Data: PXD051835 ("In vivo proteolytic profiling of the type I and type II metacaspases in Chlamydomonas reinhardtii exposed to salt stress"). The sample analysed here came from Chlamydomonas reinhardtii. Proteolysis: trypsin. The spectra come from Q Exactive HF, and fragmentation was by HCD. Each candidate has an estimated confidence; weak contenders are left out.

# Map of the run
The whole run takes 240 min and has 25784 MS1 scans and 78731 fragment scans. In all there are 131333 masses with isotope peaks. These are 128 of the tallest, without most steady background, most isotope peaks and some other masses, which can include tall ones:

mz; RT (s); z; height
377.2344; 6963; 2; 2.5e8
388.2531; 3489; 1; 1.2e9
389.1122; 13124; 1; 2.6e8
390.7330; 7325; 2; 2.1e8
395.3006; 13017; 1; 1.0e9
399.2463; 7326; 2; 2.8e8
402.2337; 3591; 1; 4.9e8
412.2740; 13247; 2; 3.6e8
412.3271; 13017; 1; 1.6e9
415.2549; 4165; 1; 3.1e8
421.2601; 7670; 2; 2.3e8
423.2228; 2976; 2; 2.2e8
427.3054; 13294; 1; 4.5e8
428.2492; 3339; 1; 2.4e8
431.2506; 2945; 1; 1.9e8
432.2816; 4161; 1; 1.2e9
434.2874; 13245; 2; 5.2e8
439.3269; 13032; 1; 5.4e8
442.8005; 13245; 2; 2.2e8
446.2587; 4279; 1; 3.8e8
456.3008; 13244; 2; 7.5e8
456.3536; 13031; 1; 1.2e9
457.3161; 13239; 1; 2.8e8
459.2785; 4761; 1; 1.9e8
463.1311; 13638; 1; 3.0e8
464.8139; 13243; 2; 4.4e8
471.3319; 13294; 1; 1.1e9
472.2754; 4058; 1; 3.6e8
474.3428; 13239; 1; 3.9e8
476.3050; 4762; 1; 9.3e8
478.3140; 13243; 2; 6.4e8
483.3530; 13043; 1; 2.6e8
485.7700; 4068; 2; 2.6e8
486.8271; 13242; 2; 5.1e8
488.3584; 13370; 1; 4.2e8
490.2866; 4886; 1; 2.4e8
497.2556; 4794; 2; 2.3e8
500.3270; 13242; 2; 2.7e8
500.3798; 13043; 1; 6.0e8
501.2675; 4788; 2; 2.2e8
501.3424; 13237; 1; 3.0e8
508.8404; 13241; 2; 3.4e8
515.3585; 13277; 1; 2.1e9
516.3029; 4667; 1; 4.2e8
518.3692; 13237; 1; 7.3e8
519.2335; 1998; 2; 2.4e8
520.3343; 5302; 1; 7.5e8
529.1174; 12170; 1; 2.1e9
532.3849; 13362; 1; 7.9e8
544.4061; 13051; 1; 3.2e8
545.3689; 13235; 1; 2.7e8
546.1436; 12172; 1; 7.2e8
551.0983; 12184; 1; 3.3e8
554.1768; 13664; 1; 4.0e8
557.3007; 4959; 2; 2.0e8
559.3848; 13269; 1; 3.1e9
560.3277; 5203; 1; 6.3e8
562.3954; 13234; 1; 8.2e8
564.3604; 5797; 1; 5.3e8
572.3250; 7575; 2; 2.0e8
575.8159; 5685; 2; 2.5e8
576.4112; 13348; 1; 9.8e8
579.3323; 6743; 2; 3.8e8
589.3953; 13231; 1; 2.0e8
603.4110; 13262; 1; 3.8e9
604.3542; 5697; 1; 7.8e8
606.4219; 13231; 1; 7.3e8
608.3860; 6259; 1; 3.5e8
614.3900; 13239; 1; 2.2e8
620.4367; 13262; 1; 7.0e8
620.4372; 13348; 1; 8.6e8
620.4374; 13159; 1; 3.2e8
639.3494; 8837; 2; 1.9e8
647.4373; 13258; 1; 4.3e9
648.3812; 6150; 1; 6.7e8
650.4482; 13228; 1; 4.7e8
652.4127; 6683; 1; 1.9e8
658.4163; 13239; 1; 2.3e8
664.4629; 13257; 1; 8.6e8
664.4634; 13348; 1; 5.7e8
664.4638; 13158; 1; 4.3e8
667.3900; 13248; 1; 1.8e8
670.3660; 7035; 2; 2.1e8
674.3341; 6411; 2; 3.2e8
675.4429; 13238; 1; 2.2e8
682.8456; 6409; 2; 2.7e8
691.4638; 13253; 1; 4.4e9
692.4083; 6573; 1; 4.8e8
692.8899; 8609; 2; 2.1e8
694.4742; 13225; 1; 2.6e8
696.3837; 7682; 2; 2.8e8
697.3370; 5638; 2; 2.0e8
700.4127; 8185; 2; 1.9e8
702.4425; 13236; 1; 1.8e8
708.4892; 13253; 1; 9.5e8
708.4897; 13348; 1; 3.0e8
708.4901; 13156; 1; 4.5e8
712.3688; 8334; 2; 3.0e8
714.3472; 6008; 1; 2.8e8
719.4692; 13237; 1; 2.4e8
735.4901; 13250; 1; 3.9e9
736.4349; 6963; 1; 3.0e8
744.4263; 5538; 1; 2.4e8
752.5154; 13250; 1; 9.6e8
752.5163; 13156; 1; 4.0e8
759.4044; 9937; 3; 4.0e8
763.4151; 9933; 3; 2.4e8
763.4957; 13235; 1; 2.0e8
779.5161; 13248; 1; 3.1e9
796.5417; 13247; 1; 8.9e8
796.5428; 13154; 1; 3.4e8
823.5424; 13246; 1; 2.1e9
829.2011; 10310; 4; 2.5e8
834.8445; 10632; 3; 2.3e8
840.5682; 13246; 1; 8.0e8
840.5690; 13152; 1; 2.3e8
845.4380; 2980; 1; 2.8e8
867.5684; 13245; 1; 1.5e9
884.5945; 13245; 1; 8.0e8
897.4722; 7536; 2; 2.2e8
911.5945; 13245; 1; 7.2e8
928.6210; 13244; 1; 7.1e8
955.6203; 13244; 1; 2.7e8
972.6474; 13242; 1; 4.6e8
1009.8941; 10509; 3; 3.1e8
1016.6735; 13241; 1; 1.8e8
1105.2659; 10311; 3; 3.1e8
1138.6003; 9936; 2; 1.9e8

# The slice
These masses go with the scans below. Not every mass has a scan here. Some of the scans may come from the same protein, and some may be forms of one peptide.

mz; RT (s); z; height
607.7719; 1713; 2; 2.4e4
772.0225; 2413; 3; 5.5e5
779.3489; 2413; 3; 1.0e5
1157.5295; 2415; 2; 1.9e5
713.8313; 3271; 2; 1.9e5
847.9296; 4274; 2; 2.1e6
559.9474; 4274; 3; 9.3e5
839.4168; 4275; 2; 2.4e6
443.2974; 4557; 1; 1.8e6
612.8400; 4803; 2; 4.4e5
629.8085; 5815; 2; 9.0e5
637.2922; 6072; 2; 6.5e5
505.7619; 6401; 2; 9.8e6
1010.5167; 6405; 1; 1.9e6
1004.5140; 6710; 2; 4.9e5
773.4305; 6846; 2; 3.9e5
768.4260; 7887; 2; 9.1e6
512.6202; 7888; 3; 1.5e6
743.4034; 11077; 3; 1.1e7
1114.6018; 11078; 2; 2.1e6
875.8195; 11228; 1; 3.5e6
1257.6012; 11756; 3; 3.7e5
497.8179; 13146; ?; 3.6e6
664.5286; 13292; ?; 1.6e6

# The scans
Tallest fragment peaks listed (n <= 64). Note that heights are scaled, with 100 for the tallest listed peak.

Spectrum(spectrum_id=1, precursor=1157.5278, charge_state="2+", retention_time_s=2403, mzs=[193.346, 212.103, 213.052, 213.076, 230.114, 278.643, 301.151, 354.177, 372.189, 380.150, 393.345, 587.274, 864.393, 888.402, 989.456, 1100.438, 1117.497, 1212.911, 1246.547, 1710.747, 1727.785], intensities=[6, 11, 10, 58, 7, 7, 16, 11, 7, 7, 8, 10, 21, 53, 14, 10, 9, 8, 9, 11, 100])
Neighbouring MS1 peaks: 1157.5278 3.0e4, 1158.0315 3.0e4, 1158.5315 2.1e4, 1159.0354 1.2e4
Peak annotations: [(888.402, "y(8)"), (989.456, "y(9)"), (1117.497, "y(10)"), (1246.547, "y(11)"), (1727.785, "y(15)"), (864.393, "y(15)^2+"), (230.114, "b(3)"), (301.151, "b(4)"), (372.189, "b(5)"), (587.274, "b(7)"), (1710.747, "y(15)-NH3"), (212.103, "b(3)-H2O"), (354.177, "b(5)-H2O")]
First choice: ASAAASQPQQQEQTPAEEDTAR
Probability: 90%

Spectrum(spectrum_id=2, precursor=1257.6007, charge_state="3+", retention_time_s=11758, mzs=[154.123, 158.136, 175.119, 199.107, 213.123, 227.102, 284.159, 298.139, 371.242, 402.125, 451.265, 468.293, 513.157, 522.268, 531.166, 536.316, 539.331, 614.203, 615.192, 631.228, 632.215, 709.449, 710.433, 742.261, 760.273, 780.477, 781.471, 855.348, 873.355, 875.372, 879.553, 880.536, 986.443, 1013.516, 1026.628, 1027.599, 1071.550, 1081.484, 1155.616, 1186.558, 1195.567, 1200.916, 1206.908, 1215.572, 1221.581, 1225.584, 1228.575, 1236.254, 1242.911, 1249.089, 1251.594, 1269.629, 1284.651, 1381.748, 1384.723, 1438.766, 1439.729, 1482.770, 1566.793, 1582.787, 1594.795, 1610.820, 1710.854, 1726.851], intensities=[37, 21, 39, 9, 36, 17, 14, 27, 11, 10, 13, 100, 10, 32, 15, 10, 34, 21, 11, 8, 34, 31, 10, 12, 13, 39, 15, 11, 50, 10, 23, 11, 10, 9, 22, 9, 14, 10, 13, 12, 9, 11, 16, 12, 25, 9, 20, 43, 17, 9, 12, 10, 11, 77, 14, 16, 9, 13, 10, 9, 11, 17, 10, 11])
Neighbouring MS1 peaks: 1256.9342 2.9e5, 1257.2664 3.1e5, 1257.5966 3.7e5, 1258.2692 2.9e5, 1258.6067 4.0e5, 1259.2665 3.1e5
Peak annotations: no assignments
First choice: not identified

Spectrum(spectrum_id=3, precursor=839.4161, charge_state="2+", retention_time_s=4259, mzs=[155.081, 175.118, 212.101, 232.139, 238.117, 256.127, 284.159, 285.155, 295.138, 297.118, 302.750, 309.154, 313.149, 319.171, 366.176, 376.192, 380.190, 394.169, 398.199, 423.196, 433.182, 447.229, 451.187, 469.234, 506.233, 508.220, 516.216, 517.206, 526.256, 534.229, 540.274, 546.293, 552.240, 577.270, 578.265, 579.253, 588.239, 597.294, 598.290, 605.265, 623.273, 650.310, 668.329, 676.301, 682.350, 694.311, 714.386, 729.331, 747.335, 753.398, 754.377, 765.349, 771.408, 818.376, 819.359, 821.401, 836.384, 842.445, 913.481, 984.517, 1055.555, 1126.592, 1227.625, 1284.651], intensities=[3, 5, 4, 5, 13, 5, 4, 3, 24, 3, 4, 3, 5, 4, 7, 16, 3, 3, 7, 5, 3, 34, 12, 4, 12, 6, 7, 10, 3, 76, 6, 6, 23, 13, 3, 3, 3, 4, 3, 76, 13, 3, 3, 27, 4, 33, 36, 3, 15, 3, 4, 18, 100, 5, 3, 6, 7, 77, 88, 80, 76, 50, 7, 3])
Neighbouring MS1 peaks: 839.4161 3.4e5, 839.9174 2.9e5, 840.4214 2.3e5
Peak annotations: [(175.118, "y(1)"), (232.139, "y(2)"), (319.171, "y(3)"), (376.192, "y(4)"), (447.229, "y(5)"), (546.293, "y(6)"), (714.386, "y(8)"), (771.408, "y(9)"), (842.445, "y(10)"), (913.481, "y(11)"), (984.517, "y(12)"), (1055.555, "y(13)"), (1126.592, "y(14)"), (1284.651, "y(16)"), (297.118, "b(3)"), (394.169, "b(4)"), (451.187, "b(5)"), (552.240, "b(6)"), (623.273, "b(7)"), (694.311, "b(8)"), (765.349, "b(9)"), (836.384, "b(10)"), (753.398, "y(9)-H2O"), (754.377, "y(9)-NH3"), (682.350, "y(17)-H2O^2+"), (433.182, "b(5)-H2O"), (534.229, "b(6)-H2O"), (605.265, "b(7)-H2O"), (676.301, "b(8)-H2O"), (747.335, "b(9)-H2O"), (818.376, "b(10)-H2O"), (819.359, "b(10)-NH3"), (212.101, "a(2)"), (366.176, "a(4)"), (423.196, "a(5)"), (155.081, "int GP"), (238.117, "int PGT-H2O"), (256.127, "int PGT"), (285.155, "int AAAA"), (313.149, "int GPGT"), (398.199, "int PGTAA")]
First choice: [-17.0265]-QQGPGTAAAAAGPAVAGSGR
Probability: 99%

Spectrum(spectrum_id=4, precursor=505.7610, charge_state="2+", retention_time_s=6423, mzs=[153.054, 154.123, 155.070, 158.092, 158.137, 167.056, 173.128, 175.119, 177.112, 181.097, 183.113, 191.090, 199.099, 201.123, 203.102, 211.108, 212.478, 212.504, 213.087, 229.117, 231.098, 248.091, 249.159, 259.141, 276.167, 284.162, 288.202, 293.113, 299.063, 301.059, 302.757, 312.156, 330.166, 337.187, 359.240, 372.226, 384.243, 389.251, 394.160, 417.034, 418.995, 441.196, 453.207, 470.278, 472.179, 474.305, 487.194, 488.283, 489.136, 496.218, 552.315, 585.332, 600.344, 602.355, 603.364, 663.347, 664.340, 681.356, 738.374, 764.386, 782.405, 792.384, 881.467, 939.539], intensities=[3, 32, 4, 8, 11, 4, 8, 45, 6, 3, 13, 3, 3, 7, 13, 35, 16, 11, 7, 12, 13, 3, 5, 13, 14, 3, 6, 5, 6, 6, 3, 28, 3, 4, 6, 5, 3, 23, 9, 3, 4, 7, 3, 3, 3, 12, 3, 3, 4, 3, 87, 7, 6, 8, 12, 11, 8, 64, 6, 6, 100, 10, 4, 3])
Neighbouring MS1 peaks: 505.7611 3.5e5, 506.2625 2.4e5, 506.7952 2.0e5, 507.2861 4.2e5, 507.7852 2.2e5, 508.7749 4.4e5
Peak annotations: [(175.119, "y(1)"), (276.167, "y(2)"), (389.251, "y(3)"), (552.315, "y(4)"), (681.356, "y(5)"), (782.405, "y(6)"), (881.467, "y(7)"), (229.117, "b(2)"), (330.166, "b(3)"), (158.092, "y(1)-NH3"), (259.141, "y(2)-NH3"), (372.226, "y(3)-NH3"), (663.347, "y(5)-H2O"), (211.108, "b(2)-H2O"), (312.156, "b(3)-H2O"), (441.196, "b(4)-H2O"), (201.123, "a(2)"), (203.102, "int TE-CO"), (213.087, "int TE-H2O"), (231.098, "int TE"), (293.113, "int EY"), (394.160, "int TEY")]
First choice: [+42.0106]-SVTEYITR
Probability: 99%

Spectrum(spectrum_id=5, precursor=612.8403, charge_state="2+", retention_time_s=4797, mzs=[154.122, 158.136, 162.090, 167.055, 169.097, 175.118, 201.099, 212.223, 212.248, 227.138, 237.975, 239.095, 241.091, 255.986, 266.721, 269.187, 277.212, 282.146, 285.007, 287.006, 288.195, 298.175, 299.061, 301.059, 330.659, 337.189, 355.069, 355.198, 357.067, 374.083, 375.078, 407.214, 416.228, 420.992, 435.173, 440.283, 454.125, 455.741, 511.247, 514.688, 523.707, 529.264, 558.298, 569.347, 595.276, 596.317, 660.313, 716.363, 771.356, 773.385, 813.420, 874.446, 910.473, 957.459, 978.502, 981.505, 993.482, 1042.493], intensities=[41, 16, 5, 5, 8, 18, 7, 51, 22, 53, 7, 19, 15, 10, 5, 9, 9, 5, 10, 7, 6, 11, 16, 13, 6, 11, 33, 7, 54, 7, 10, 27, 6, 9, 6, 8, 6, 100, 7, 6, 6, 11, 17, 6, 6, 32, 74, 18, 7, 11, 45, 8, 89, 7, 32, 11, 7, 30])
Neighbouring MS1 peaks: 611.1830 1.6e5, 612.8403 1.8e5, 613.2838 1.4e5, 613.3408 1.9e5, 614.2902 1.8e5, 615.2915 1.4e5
Peak annotations: no assignments
First choice: no confident match

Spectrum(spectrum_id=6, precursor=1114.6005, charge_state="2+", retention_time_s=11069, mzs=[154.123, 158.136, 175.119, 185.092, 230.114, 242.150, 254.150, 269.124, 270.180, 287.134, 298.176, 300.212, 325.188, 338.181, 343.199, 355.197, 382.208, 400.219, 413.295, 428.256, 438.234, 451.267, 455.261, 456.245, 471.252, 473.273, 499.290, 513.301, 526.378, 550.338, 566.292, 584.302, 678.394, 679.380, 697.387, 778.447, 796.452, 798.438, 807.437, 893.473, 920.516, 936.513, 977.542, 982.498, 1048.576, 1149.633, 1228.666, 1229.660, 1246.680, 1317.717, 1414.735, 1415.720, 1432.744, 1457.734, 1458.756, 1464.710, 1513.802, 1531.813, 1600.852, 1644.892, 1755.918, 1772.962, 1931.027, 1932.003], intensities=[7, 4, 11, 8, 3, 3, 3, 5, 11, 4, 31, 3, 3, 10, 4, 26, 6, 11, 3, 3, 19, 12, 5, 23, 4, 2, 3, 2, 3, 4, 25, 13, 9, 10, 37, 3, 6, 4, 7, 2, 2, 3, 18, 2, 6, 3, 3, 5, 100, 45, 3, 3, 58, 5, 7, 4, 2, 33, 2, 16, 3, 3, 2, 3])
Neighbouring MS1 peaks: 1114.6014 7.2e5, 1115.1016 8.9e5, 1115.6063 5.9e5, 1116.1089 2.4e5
Peak annotations: [(175.119, "y(1)"), (338.181, "y(2)"), (451.267, "y(3)"), (550.338, "y(4)"), (678.394, "y(5)"), (807.437, "y(6)"), (920.516, "y(7)"), (977.542, "y(8)"), (1048.576, "y(9)"), (1149.633, "y(10)"), (1246.680, "y(11)"), (1317.717, "y(12)"), (1432.744, "y(13)"), (1531.813, "y(14)"), (1644.892, "y(15)"), (1772.962, "y(16)"), (1931.027, "y(18)"), (185.092, "b(2)"), (298.176, "b(3)"), (355.197, "b(4)"), (456.245, "b(5)"), (584.302, "b(6)"), (697.387, "b(7)"), (796.452, "b(8)"), (1228.666, "y(11)-H2O"), (1229.660, "y(11)-NH3"), (1414.735, "y(13)-H2O"), (1415.720, "y(13)-NH3"), (1513.802, "y(14)-H2O"), (1755.918, "y(16)-NH3"), (438.234, "b(5)-H2O"), (566.292, "b(6)-H2O"), (679.380, "b(7)-H2O"), (778.447, "b(8)-H2O"), (893.473, "b(9)-H2O"), (270.180, "a(3)"), (230.114, "int TQ"), (242.150, "int QL"), (269.124, "int GTQ-H2O"), (287.134, "int GTQ"), (325.188, "int TQL-H2O"), (343.199, "int TQL"), (400.219, "int LGTQ")]
First choice: [+42.0106]-AALGTQLVDAPTAGLEQVLYR
Probability: 99%

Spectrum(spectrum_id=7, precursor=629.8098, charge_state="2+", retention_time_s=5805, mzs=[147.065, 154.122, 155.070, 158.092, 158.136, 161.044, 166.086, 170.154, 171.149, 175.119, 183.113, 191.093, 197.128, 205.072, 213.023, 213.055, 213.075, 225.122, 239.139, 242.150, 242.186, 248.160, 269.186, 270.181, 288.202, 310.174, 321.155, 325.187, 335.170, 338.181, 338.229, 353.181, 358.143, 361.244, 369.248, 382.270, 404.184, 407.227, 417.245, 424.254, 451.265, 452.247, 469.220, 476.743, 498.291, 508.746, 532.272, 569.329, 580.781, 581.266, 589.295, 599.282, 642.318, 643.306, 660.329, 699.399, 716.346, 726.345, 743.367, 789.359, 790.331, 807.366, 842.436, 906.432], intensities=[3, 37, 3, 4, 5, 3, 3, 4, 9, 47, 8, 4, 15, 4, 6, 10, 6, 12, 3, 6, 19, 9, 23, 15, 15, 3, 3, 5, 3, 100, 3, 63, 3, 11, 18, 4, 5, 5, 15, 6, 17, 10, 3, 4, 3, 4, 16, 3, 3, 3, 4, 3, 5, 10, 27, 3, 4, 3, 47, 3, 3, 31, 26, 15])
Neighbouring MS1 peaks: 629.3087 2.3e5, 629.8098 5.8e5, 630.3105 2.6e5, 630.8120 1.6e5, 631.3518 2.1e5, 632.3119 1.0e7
Peak annotations: [(175.119, "y(1)"), (288.202, "y(2)"), (417.245, "y(3)"), (532.272, "y(4)"), (660.329, "y(5)"), (807.366, "y(6)"), (404.184, "y(6)^2+"), (906.432, "y(7)"), (225.122, "b(2)"), (353.181, "b(3)"), (452.247, "b(4)"), (599.282, "b(5)"), (158.092, "y(1)-NH3"), (642.318, "y(5)-H2O"), (643.306, "y(5)-NH3"), (743.367, "y(6)-CH4SO"), (789.359, "y(6)-H2O"), (790.331, "y(6)-NH3"), (842.436, "y(7)-CH4SO"), (508.746, "y(8)-H2O^2+"), (335.170, "b(3)-H2O"), (197.128, "a(2)"), (325.187, "a(3)"), (424.254, "a(4)"), (242.150, "int LQ")]
First choice: [-17.0265]-QLQVM[+15.9949]QDELR
Probability: 99%

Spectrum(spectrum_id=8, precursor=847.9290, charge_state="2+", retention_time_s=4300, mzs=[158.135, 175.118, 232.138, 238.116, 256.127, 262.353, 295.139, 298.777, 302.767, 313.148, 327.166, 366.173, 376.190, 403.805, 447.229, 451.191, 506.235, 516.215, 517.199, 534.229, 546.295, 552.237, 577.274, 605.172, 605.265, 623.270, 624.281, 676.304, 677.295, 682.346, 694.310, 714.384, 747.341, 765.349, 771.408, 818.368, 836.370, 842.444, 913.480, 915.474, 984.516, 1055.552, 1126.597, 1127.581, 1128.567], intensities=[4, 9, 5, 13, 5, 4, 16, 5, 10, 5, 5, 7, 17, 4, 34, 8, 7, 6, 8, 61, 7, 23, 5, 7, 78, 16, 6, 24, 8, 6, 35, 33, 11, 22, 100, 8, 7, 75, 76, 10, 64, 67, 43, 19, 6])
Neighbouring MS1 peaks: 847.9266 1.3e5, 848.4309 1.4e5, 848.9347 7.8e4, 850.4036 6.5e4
Against scan 3, the neutral mass is about 17.03 Da heavier. The peaks in common include scan 3's y(6), y(8), y(9), y(10), y(11), y(12), y(13) and y(14).
Peak annotations: [(175.118, "y(1)"), (232.138, "y(2)"), (376.190, "y(4)"), (447.229, "y(5)"), (546.295, "y(6)"), (714.384, "y(8)"), (771.408, "y(9)"), (842.444, "y(10)"), (913.480, "y(11)"), (984.516, "y(12)"), (1055.552, "y(13)"), (1126.597, "y(14)"), (682.346, "y(17)-H2O^2+"), (451.191, "b(5)-NH3"), (552.237, "b(6)-NH3"), (623.270, "b(7)-NH3"), (694.310, "b(8)-NH3"), (765.349, "b(9)-NH3"), (238.116, "int PGT-H2O"), (256.127, "int PGT"), (313.148, "int GPGT"), (327.166, "int PGTA")]
First choice: QQGPGTAAAAAGPAVAGSGR
Probability: 99%

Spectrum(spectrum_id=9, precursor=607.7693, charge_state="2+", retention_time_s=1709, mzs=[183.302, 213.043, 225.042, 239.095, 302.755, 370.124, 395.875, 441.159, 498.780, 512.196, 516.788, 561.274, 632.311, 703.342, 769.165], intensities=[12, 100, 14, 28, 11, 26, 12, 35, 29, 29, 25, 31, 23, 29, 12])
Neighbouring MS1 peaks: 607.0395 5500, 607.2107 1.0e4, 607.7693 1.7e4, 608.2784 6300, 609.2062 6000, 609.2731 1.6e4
Peak annotations: [(561.274, "y(7)"), (632.311, "y(8)"), (703.342, "y(9)"), (370.124, "b(3)"), (441.159, "b(4)"), (512.196, "b(5)")]
First choice: [-17.0265]-QEEAAAAGGGGSAR
Probability: 90%

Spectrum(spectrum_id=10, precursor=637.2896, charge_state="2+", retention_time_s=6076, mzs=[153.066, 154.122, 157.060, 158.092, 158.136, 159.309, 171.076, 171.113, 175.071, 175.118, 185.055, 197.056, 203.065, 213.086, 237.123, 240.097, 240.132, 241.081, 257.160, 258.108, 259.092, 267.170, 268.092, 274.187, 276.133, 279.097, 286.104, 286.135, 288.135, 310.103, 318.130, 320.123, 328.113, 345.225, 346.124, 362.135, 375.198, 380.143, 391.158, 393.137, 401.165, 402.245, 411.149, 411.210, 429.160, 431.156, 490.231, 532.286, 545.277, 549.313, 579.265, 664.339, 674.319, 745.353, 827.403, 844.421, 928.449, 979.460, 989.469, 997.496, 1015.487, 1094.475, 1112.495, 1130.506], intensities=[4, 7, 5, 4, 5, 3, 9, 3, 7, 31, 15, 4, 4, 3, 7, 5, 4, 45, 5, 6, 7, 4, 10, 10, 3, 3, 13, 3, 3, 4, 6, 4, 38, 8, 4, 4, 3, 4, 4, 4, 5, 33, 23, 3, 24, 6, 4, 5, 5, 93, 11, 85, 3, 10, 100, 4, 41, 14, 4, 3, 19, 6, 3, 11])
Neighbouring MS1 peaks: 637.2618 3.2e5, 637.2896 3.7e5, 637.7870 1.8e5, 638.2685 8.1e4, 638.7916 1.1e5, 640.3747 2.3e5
Peak annotations: [(175.118, "y(1)"), (274.187, "y(2)"), (345.225, "y(3)"), (402.245, "y(4)"), (549.313, "y(5)"), (664.339, "y(6)"), (827.403, "y(7)"), (928.449, "y(8)"), (1015.487, "y(9)"), (1130.506, "y(10)"), (259.092, "b(2)"), (346.124, "b(3)"), (158.092, "y(1)-NH3"), (257.160, "y(2)-NH3"), (532.286, "y(5)-NH3"), (1112.495, "y(10)-H2O"), (241.081, "b(2)-H2O"), (328.113, "b(3)-H2O"), (429.160, "b(4)-H2O"), (318.130, "a(3)"), (171.113, "int AV"), (175.071, "int DS-CO"), (185.055, "int DS-H2O"), (203.065, "int DS"), (276.133, "int FGA"), (279.097, "int YD"), (320.123, "int DFG"), (362.135, "int TYD-H2O"), (380.143, "int TYD"), (391.158, "int DFGA")]
First choice: [+42.0106]-TDSTYDFGAVR
Probability: 99%

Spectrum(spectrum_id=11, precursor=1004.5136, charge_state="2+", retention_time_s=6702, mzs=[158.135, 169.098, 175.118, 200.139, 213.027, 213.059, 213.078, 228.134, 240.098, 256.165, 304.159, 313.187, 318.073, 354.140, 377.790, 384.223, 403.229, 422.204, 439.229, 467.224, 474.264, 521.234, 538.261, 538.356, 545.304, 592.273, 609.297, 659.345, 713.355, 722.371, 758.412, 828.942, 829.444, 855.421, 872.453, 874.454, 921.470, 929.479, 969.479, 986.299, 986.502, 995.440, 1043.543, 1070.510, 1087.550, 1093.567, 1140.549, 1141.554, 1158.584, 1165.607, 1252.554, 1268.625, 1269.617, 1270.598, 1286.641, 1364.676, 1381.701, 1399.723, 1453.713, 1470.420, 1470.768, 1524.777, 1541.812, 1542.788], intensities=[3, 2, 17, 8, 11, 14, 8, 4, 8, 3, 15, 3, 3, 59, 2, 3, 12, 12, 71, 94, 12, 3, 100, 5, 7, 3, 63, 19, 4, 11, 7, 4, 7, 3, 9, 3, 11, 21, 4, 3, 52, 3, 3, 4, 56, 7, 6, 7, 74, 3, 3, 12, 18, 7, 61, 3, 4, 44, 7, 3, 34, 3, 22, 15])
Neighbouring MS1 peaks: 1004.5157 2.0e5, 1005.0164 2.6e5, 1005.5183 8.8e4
Peak annotations: [(175.118, "y(1)"), (304.159, "y(2)"), (403.229, "y(3)"), (474.264, "y(4)"), (545.304, "y(5)"), (659.345, "y(6)"), (758.412, "y(7)"), (872.453, "y(8)"), (929.479, "y(9)"), (986.502, "y(10)"), (1087.550, "y(11)"), (1158.584, "y(12)"), (1286.641, "y(13)"), (1399.723, "y(14)"), (1470.768, "y(15)"), (1541.812, "y(16)"), (240.098, "b(2)"), (354.140, "b(3)"), (467.224, "b(4)"), (538.261, "b(5)"), (609.297, "b(6)"), (921.470, "b(9)"), (855.421, "y(8)-NH3"), (969.479, "y(10)-NH3"), (1070.510, "y(11)-NH3"), (1141.554, "y(12)-NH3"), (1268.625, "y(13)-H2O"), (1269.617, "y(13)-NH3"), (1381.701, "y(14)-H2O"), (1524.777, "y(16)-NH3"), (521.234, "b(5)-NH3"), (592.273, "b(6)-NH3"), (439.229, "a(4)"), (200.139, "int NI-CO"), (228.134, "int NI"), (256.165, "int IAA"), (313.187, "int ALQ"), (384.223, "int AALQ")]
First choice: [-17.0265]-QQNIAALQATGGNVNAAVER
Probability: 99%

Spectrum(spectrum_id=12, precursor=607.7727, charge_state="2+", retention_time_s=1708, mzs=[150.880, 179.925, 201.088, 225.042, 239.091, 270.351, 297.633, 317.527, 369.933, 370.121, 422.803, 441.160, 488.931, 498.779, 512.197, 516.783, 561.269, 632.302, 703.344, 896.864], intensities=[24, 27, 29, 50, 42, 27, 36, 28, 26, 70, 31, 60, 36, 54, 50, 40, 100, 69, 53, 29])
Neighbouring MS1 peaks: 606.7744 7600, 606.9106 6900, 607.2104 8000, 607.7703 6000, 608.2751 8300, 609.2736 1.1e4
Same precursor as scan 9 and at about the same time. The peaks in common include scan 9's b(3), b(4), b(5), y(7), y(8) and y(9).
Peak annotations: [(561.269, "y(7)"), (632.302, "y(8)"), (703.344, "y(9)"), (370.121, "b(3)"), (441.160, "b(4)"), (512.197, "b(5)")]
First choice: [-17.0265]-QEEAAAAGGGGSAR
Probability: 90%

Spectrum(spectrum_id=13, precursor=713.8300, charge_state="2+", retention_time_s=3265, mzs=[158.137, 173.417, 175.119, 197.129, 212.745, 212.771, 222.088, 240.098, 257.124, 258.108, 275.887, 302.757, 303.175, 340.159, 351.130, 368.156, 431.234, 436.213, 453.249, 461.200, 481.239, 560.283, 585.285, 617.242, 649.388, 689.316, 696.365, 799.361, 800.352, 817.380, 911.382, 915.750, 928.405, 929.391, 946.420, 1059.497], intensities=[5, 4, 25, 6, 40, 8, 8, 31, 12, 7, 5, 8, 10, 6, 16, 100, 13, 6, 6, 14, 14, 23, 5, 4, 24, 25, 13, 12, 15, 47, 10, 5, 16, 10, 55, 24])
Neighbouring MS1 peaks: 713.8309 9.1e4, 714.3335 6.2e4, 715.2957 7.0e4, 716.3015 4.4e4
Peak annotations: [(175.119, "y(1)"), (303.175, "y(2)"), (431.234, "y(3)"), (560.283, "y(4)"), (689.316, "y(5)"), (817.380, "y(6)"), (946.420, "y(7)"), (1059.497, "y(8)"), (240.098, "b(2)"), (368.156, "b(3)"), (481.239, "b(4)"), (799.361, "y(6)-H2O"), (800.352, "y(6)-NH3"), (928.405, "y(7)-H2O"), (929.391, "y(7)-NH3"), (585.285, "y(9)-H2O^2+"), (222.088, "b(2)-H2O"), (351.130, "b(3)-NH3"), (340.159, "a(3)"), (257.124, "int QQ"), (258.108, "int EQ")]
First choice: [-17.0265]-QQQLEQEEQQR
Probability: 99%

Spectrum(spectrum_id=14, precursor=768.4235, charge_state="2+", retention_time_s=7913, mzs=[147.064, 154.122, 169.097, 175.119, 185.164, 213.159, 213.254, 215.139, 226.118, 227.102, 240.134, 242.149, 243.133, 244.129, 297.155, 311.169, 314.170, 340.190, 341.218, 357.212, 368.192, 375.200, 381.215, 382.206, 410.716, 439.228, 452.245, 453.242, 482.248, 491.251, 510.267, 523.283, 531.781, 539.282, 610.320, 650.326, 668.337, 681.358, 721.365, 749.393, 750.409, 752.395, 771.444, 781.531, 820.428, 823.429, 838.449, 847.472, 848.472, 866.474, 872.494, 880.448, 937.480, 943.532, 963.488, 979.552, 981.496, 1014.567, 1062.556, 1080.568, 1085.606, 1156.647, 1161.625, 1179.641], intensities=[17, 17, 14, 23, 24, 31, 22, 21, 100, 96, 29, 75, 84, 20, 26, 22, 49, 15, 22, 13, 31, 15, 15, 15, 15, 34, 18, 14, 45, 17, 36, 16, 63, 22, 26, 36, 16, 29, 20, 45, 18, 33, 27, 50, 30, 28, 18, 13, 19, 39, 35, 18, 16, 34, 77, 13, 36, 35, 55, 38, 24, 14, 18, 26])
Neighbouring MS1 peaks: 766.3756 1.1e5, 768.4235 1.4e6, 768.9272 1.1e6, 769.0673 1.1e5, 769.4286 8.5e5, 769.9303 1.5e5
Peak annotations: [(244.129, "y(2)"), (357.212, "y(3)"), (243.133, "b(2)"), (314.170, "b(3)"), (539.282, "b(6)"), (610.320, "b(7)"), (681.358, "b(8)"), (752.395, "b(9)"), (823.429, "b(10)"), (880.448, "b(11)"), (981.496, "b(12)"), (1080.568, "b(13)"), (1179.641, "b(14)"), (226.118, "y(2)-H2O"), (227.102, "y(2)-NH3"), (340.190, "y(3)-NH3"), (979.552, "y(11)-H2O"), (963.488, "b(12)-H2O"), (1062.556, "b(13)-H2O"), (1161.625, "b(14)-H2O"), (215.139, "a(2)"), (297.155, "int APGA"), (341.218, "int VLQ"), (368.192, "int PGAAA"), (439.228, "int PGAAAA")]
First choice: LEAPGAAAAAGTVVLQP
Probability: 99%

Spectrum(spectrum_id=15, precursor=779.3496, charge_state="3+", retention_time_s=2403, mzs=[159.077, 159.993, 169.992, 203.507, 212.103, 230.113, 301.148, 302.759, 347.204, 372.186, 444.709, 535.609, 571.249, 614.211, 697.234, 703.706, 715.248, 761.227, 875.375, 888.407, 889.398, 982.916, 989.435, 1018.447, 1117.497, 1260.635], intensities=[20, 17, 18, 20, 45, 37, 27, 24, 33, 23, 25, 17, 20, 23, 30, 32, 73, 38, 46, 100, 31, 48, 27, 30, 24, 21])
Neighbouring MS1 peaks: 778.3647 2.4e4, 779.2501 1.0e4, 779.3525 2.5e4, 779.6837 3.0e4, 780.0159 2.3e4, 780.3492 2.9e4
Peak annotations: [(347.204, "y(3)"), (888.407, "y(8)"), (444.709, "y(8)^2+"), (989.435, "y(9)"), (1117.497, "y(10)"), (875.375, "y(15)^2+"), (982.916, "y(17)^2+"), (1018.447, "y(18)^2+"), (159.077, "b(2)"), (230.113, "b(3)"), (301.148, "b(4)"), (372.186, "b(5)"), (212.103, "b(3)-H2O")]
First choice: ASAAASQPQQQEQTPAEEDTAR and a sodium ion in place of a proton (+21.982 Da), position not fixed by the fragments
Probability: 40%

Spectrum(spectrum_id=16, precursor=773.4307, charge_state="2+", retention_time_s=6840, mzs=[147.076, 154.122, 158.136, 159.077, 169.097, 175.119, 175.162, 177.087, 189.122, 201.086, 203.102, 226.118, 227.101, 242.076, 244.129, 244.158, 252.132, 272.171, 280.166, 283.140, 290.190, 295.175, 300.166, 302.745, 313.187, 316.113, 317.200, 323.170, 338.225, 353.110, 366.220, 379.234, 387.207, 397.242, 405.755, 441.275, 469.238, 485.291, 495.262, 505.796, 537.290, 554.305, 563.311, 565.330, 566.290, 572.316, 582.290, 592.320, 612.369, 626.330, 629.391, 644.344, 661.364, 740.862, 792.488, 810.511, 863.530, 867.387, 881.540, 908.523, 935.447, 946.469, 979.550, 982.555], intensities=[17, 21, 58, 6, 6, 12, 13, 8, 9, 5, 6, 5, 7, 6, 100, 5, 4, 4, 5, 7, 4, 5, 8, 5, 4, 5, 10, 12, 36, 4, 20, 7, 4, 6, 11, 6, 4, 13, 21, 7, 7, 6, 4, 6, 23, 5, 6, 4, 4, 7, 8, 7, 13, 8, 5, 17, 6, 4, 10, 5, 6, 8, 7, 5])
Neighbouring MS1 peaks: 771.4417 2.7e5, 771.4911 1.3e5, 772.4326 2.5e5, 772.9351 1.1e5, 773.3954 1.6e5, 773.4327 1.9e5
Peak annotations: no assignments
First choice: not identified

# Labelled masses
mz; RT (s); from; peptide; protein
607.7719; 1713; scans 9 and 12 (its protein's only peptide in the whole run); [-17.0265]-QEEAAAAGGGGSAR; TRP-like ion channel (Q0Z852) (rests on one peptide)
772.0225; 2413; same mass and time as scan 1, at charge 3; ASAAASQPQQQEQTPAEEDTAR; Coenzyme Q-binding protein COQ10 START domain-containing protein (A0A2K3DEZ2)
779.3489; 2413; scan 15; ASAAASQPQQQEQTPAEEDTAR + a sodium ion in place of a proton (+21.982 Da) (site open) (only a guess); Coenzyme Q-binding protein COQ10 START domain-containing protein (A0A2K3DEZ2), if the peptide is right
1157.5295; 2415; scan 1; ASAAASQPQQQEQTPAEEDTAR; Coenzyme Q-binding protein COQ10 START domain-containing protein (A0A2K3DEZ2)
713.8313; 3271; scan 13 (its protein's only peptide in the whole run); [-17.0265]-QQQLEQEEQQR; Tubulin--tyrosine ligase-like protein 5 (A0A2K3DV48) (rests on one peptide)
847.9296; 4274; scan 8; QQGPGTAAAAAGPAVAGSGR; Coenzyme Q-binding protein COQ10 START domain-containing protein (A0A2K3DEZ2)
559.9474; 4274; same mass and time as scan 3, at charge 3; [-17.0265]-QQGPGTAAAAAGPAVAGSGR; Coenzyme Q-binding protein COQ10 START domain-containing protein (A0A2K3DEZ2)
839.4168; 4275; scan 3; [-17.0265]-QQGPGTAAAAAGPAVAGSGR; Coenzyme Q-binding protein COQ10 START domain-containing protein (A0A2K3DEZ2)
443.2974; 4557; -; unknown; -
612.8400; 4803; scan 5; unknown; -
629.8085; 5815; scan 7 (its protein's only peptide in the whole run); [-17.0265]-QLQVM[+15.9949]QDELR; Uncharacterized protein (A0A2K3DBW7) (rests on one peptide)
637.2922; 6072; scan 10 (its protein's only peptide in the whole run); [+42.0106]-TDSTYDFGAVR; Ppc2 (rests on one peptide)
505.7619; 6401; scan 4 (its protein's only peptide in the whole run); [+42.0106]-SVTEYITR; Uncharacterized protein (A8JBB0) (rests on one peptide)
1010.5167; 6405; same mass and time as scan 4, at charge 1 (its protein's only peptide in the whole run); [+42.0106]-SVTEYITR; Uncharacterized protein (A8JBB0) (rests on one peptide)
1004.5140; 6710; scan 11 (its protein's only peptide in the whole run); [-17.0265]-QQNIAALQATGGNVNAAVER; Ubiquilin (A0A2K3CWJ7) (rests on one peptide)
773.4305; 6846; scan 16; unknown; -
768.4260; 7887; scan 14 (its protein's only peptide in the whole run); LEAPGAAAAAGTVVLQP; Selenide, water dikinase (A0A2K3CZ09) (rests on one peptide)
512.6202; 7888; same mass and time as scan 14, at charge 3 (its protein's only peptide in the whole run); LEAPGAAAAAGTVVLQP; Selenide, water dikinase (A0A2K3CZ09) (rests on one peptide)
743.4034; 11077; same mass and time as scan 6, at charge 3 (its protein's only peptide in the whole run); [+42.0106]-AALGTQLVDAPTAGLEQVLYR; Dynamin-related GTPase (A0A2K3E0G2) (rests on one peptide)
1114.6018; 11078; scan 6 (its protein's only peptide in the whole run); [+42.0106]-AALGTQLVDAPTAGLEQVLYR; Dynamin-related GTPase (A0A2K3E0G2) (rests on one peptide)
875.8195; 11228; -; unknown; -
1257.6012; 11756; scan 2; unknown; -
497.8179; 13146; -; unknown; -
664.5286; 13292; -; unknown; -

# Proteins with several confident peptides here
- Scans 1, 3 and 8: 2 peptides of Coenzyme Q-binding protein COQ10 START domain-containing protein (CHLRE_09g400627v5, A0A2K3DEZ2). These scans cover residues 317-358 of its 414 residues. Scan 15 may belong here too.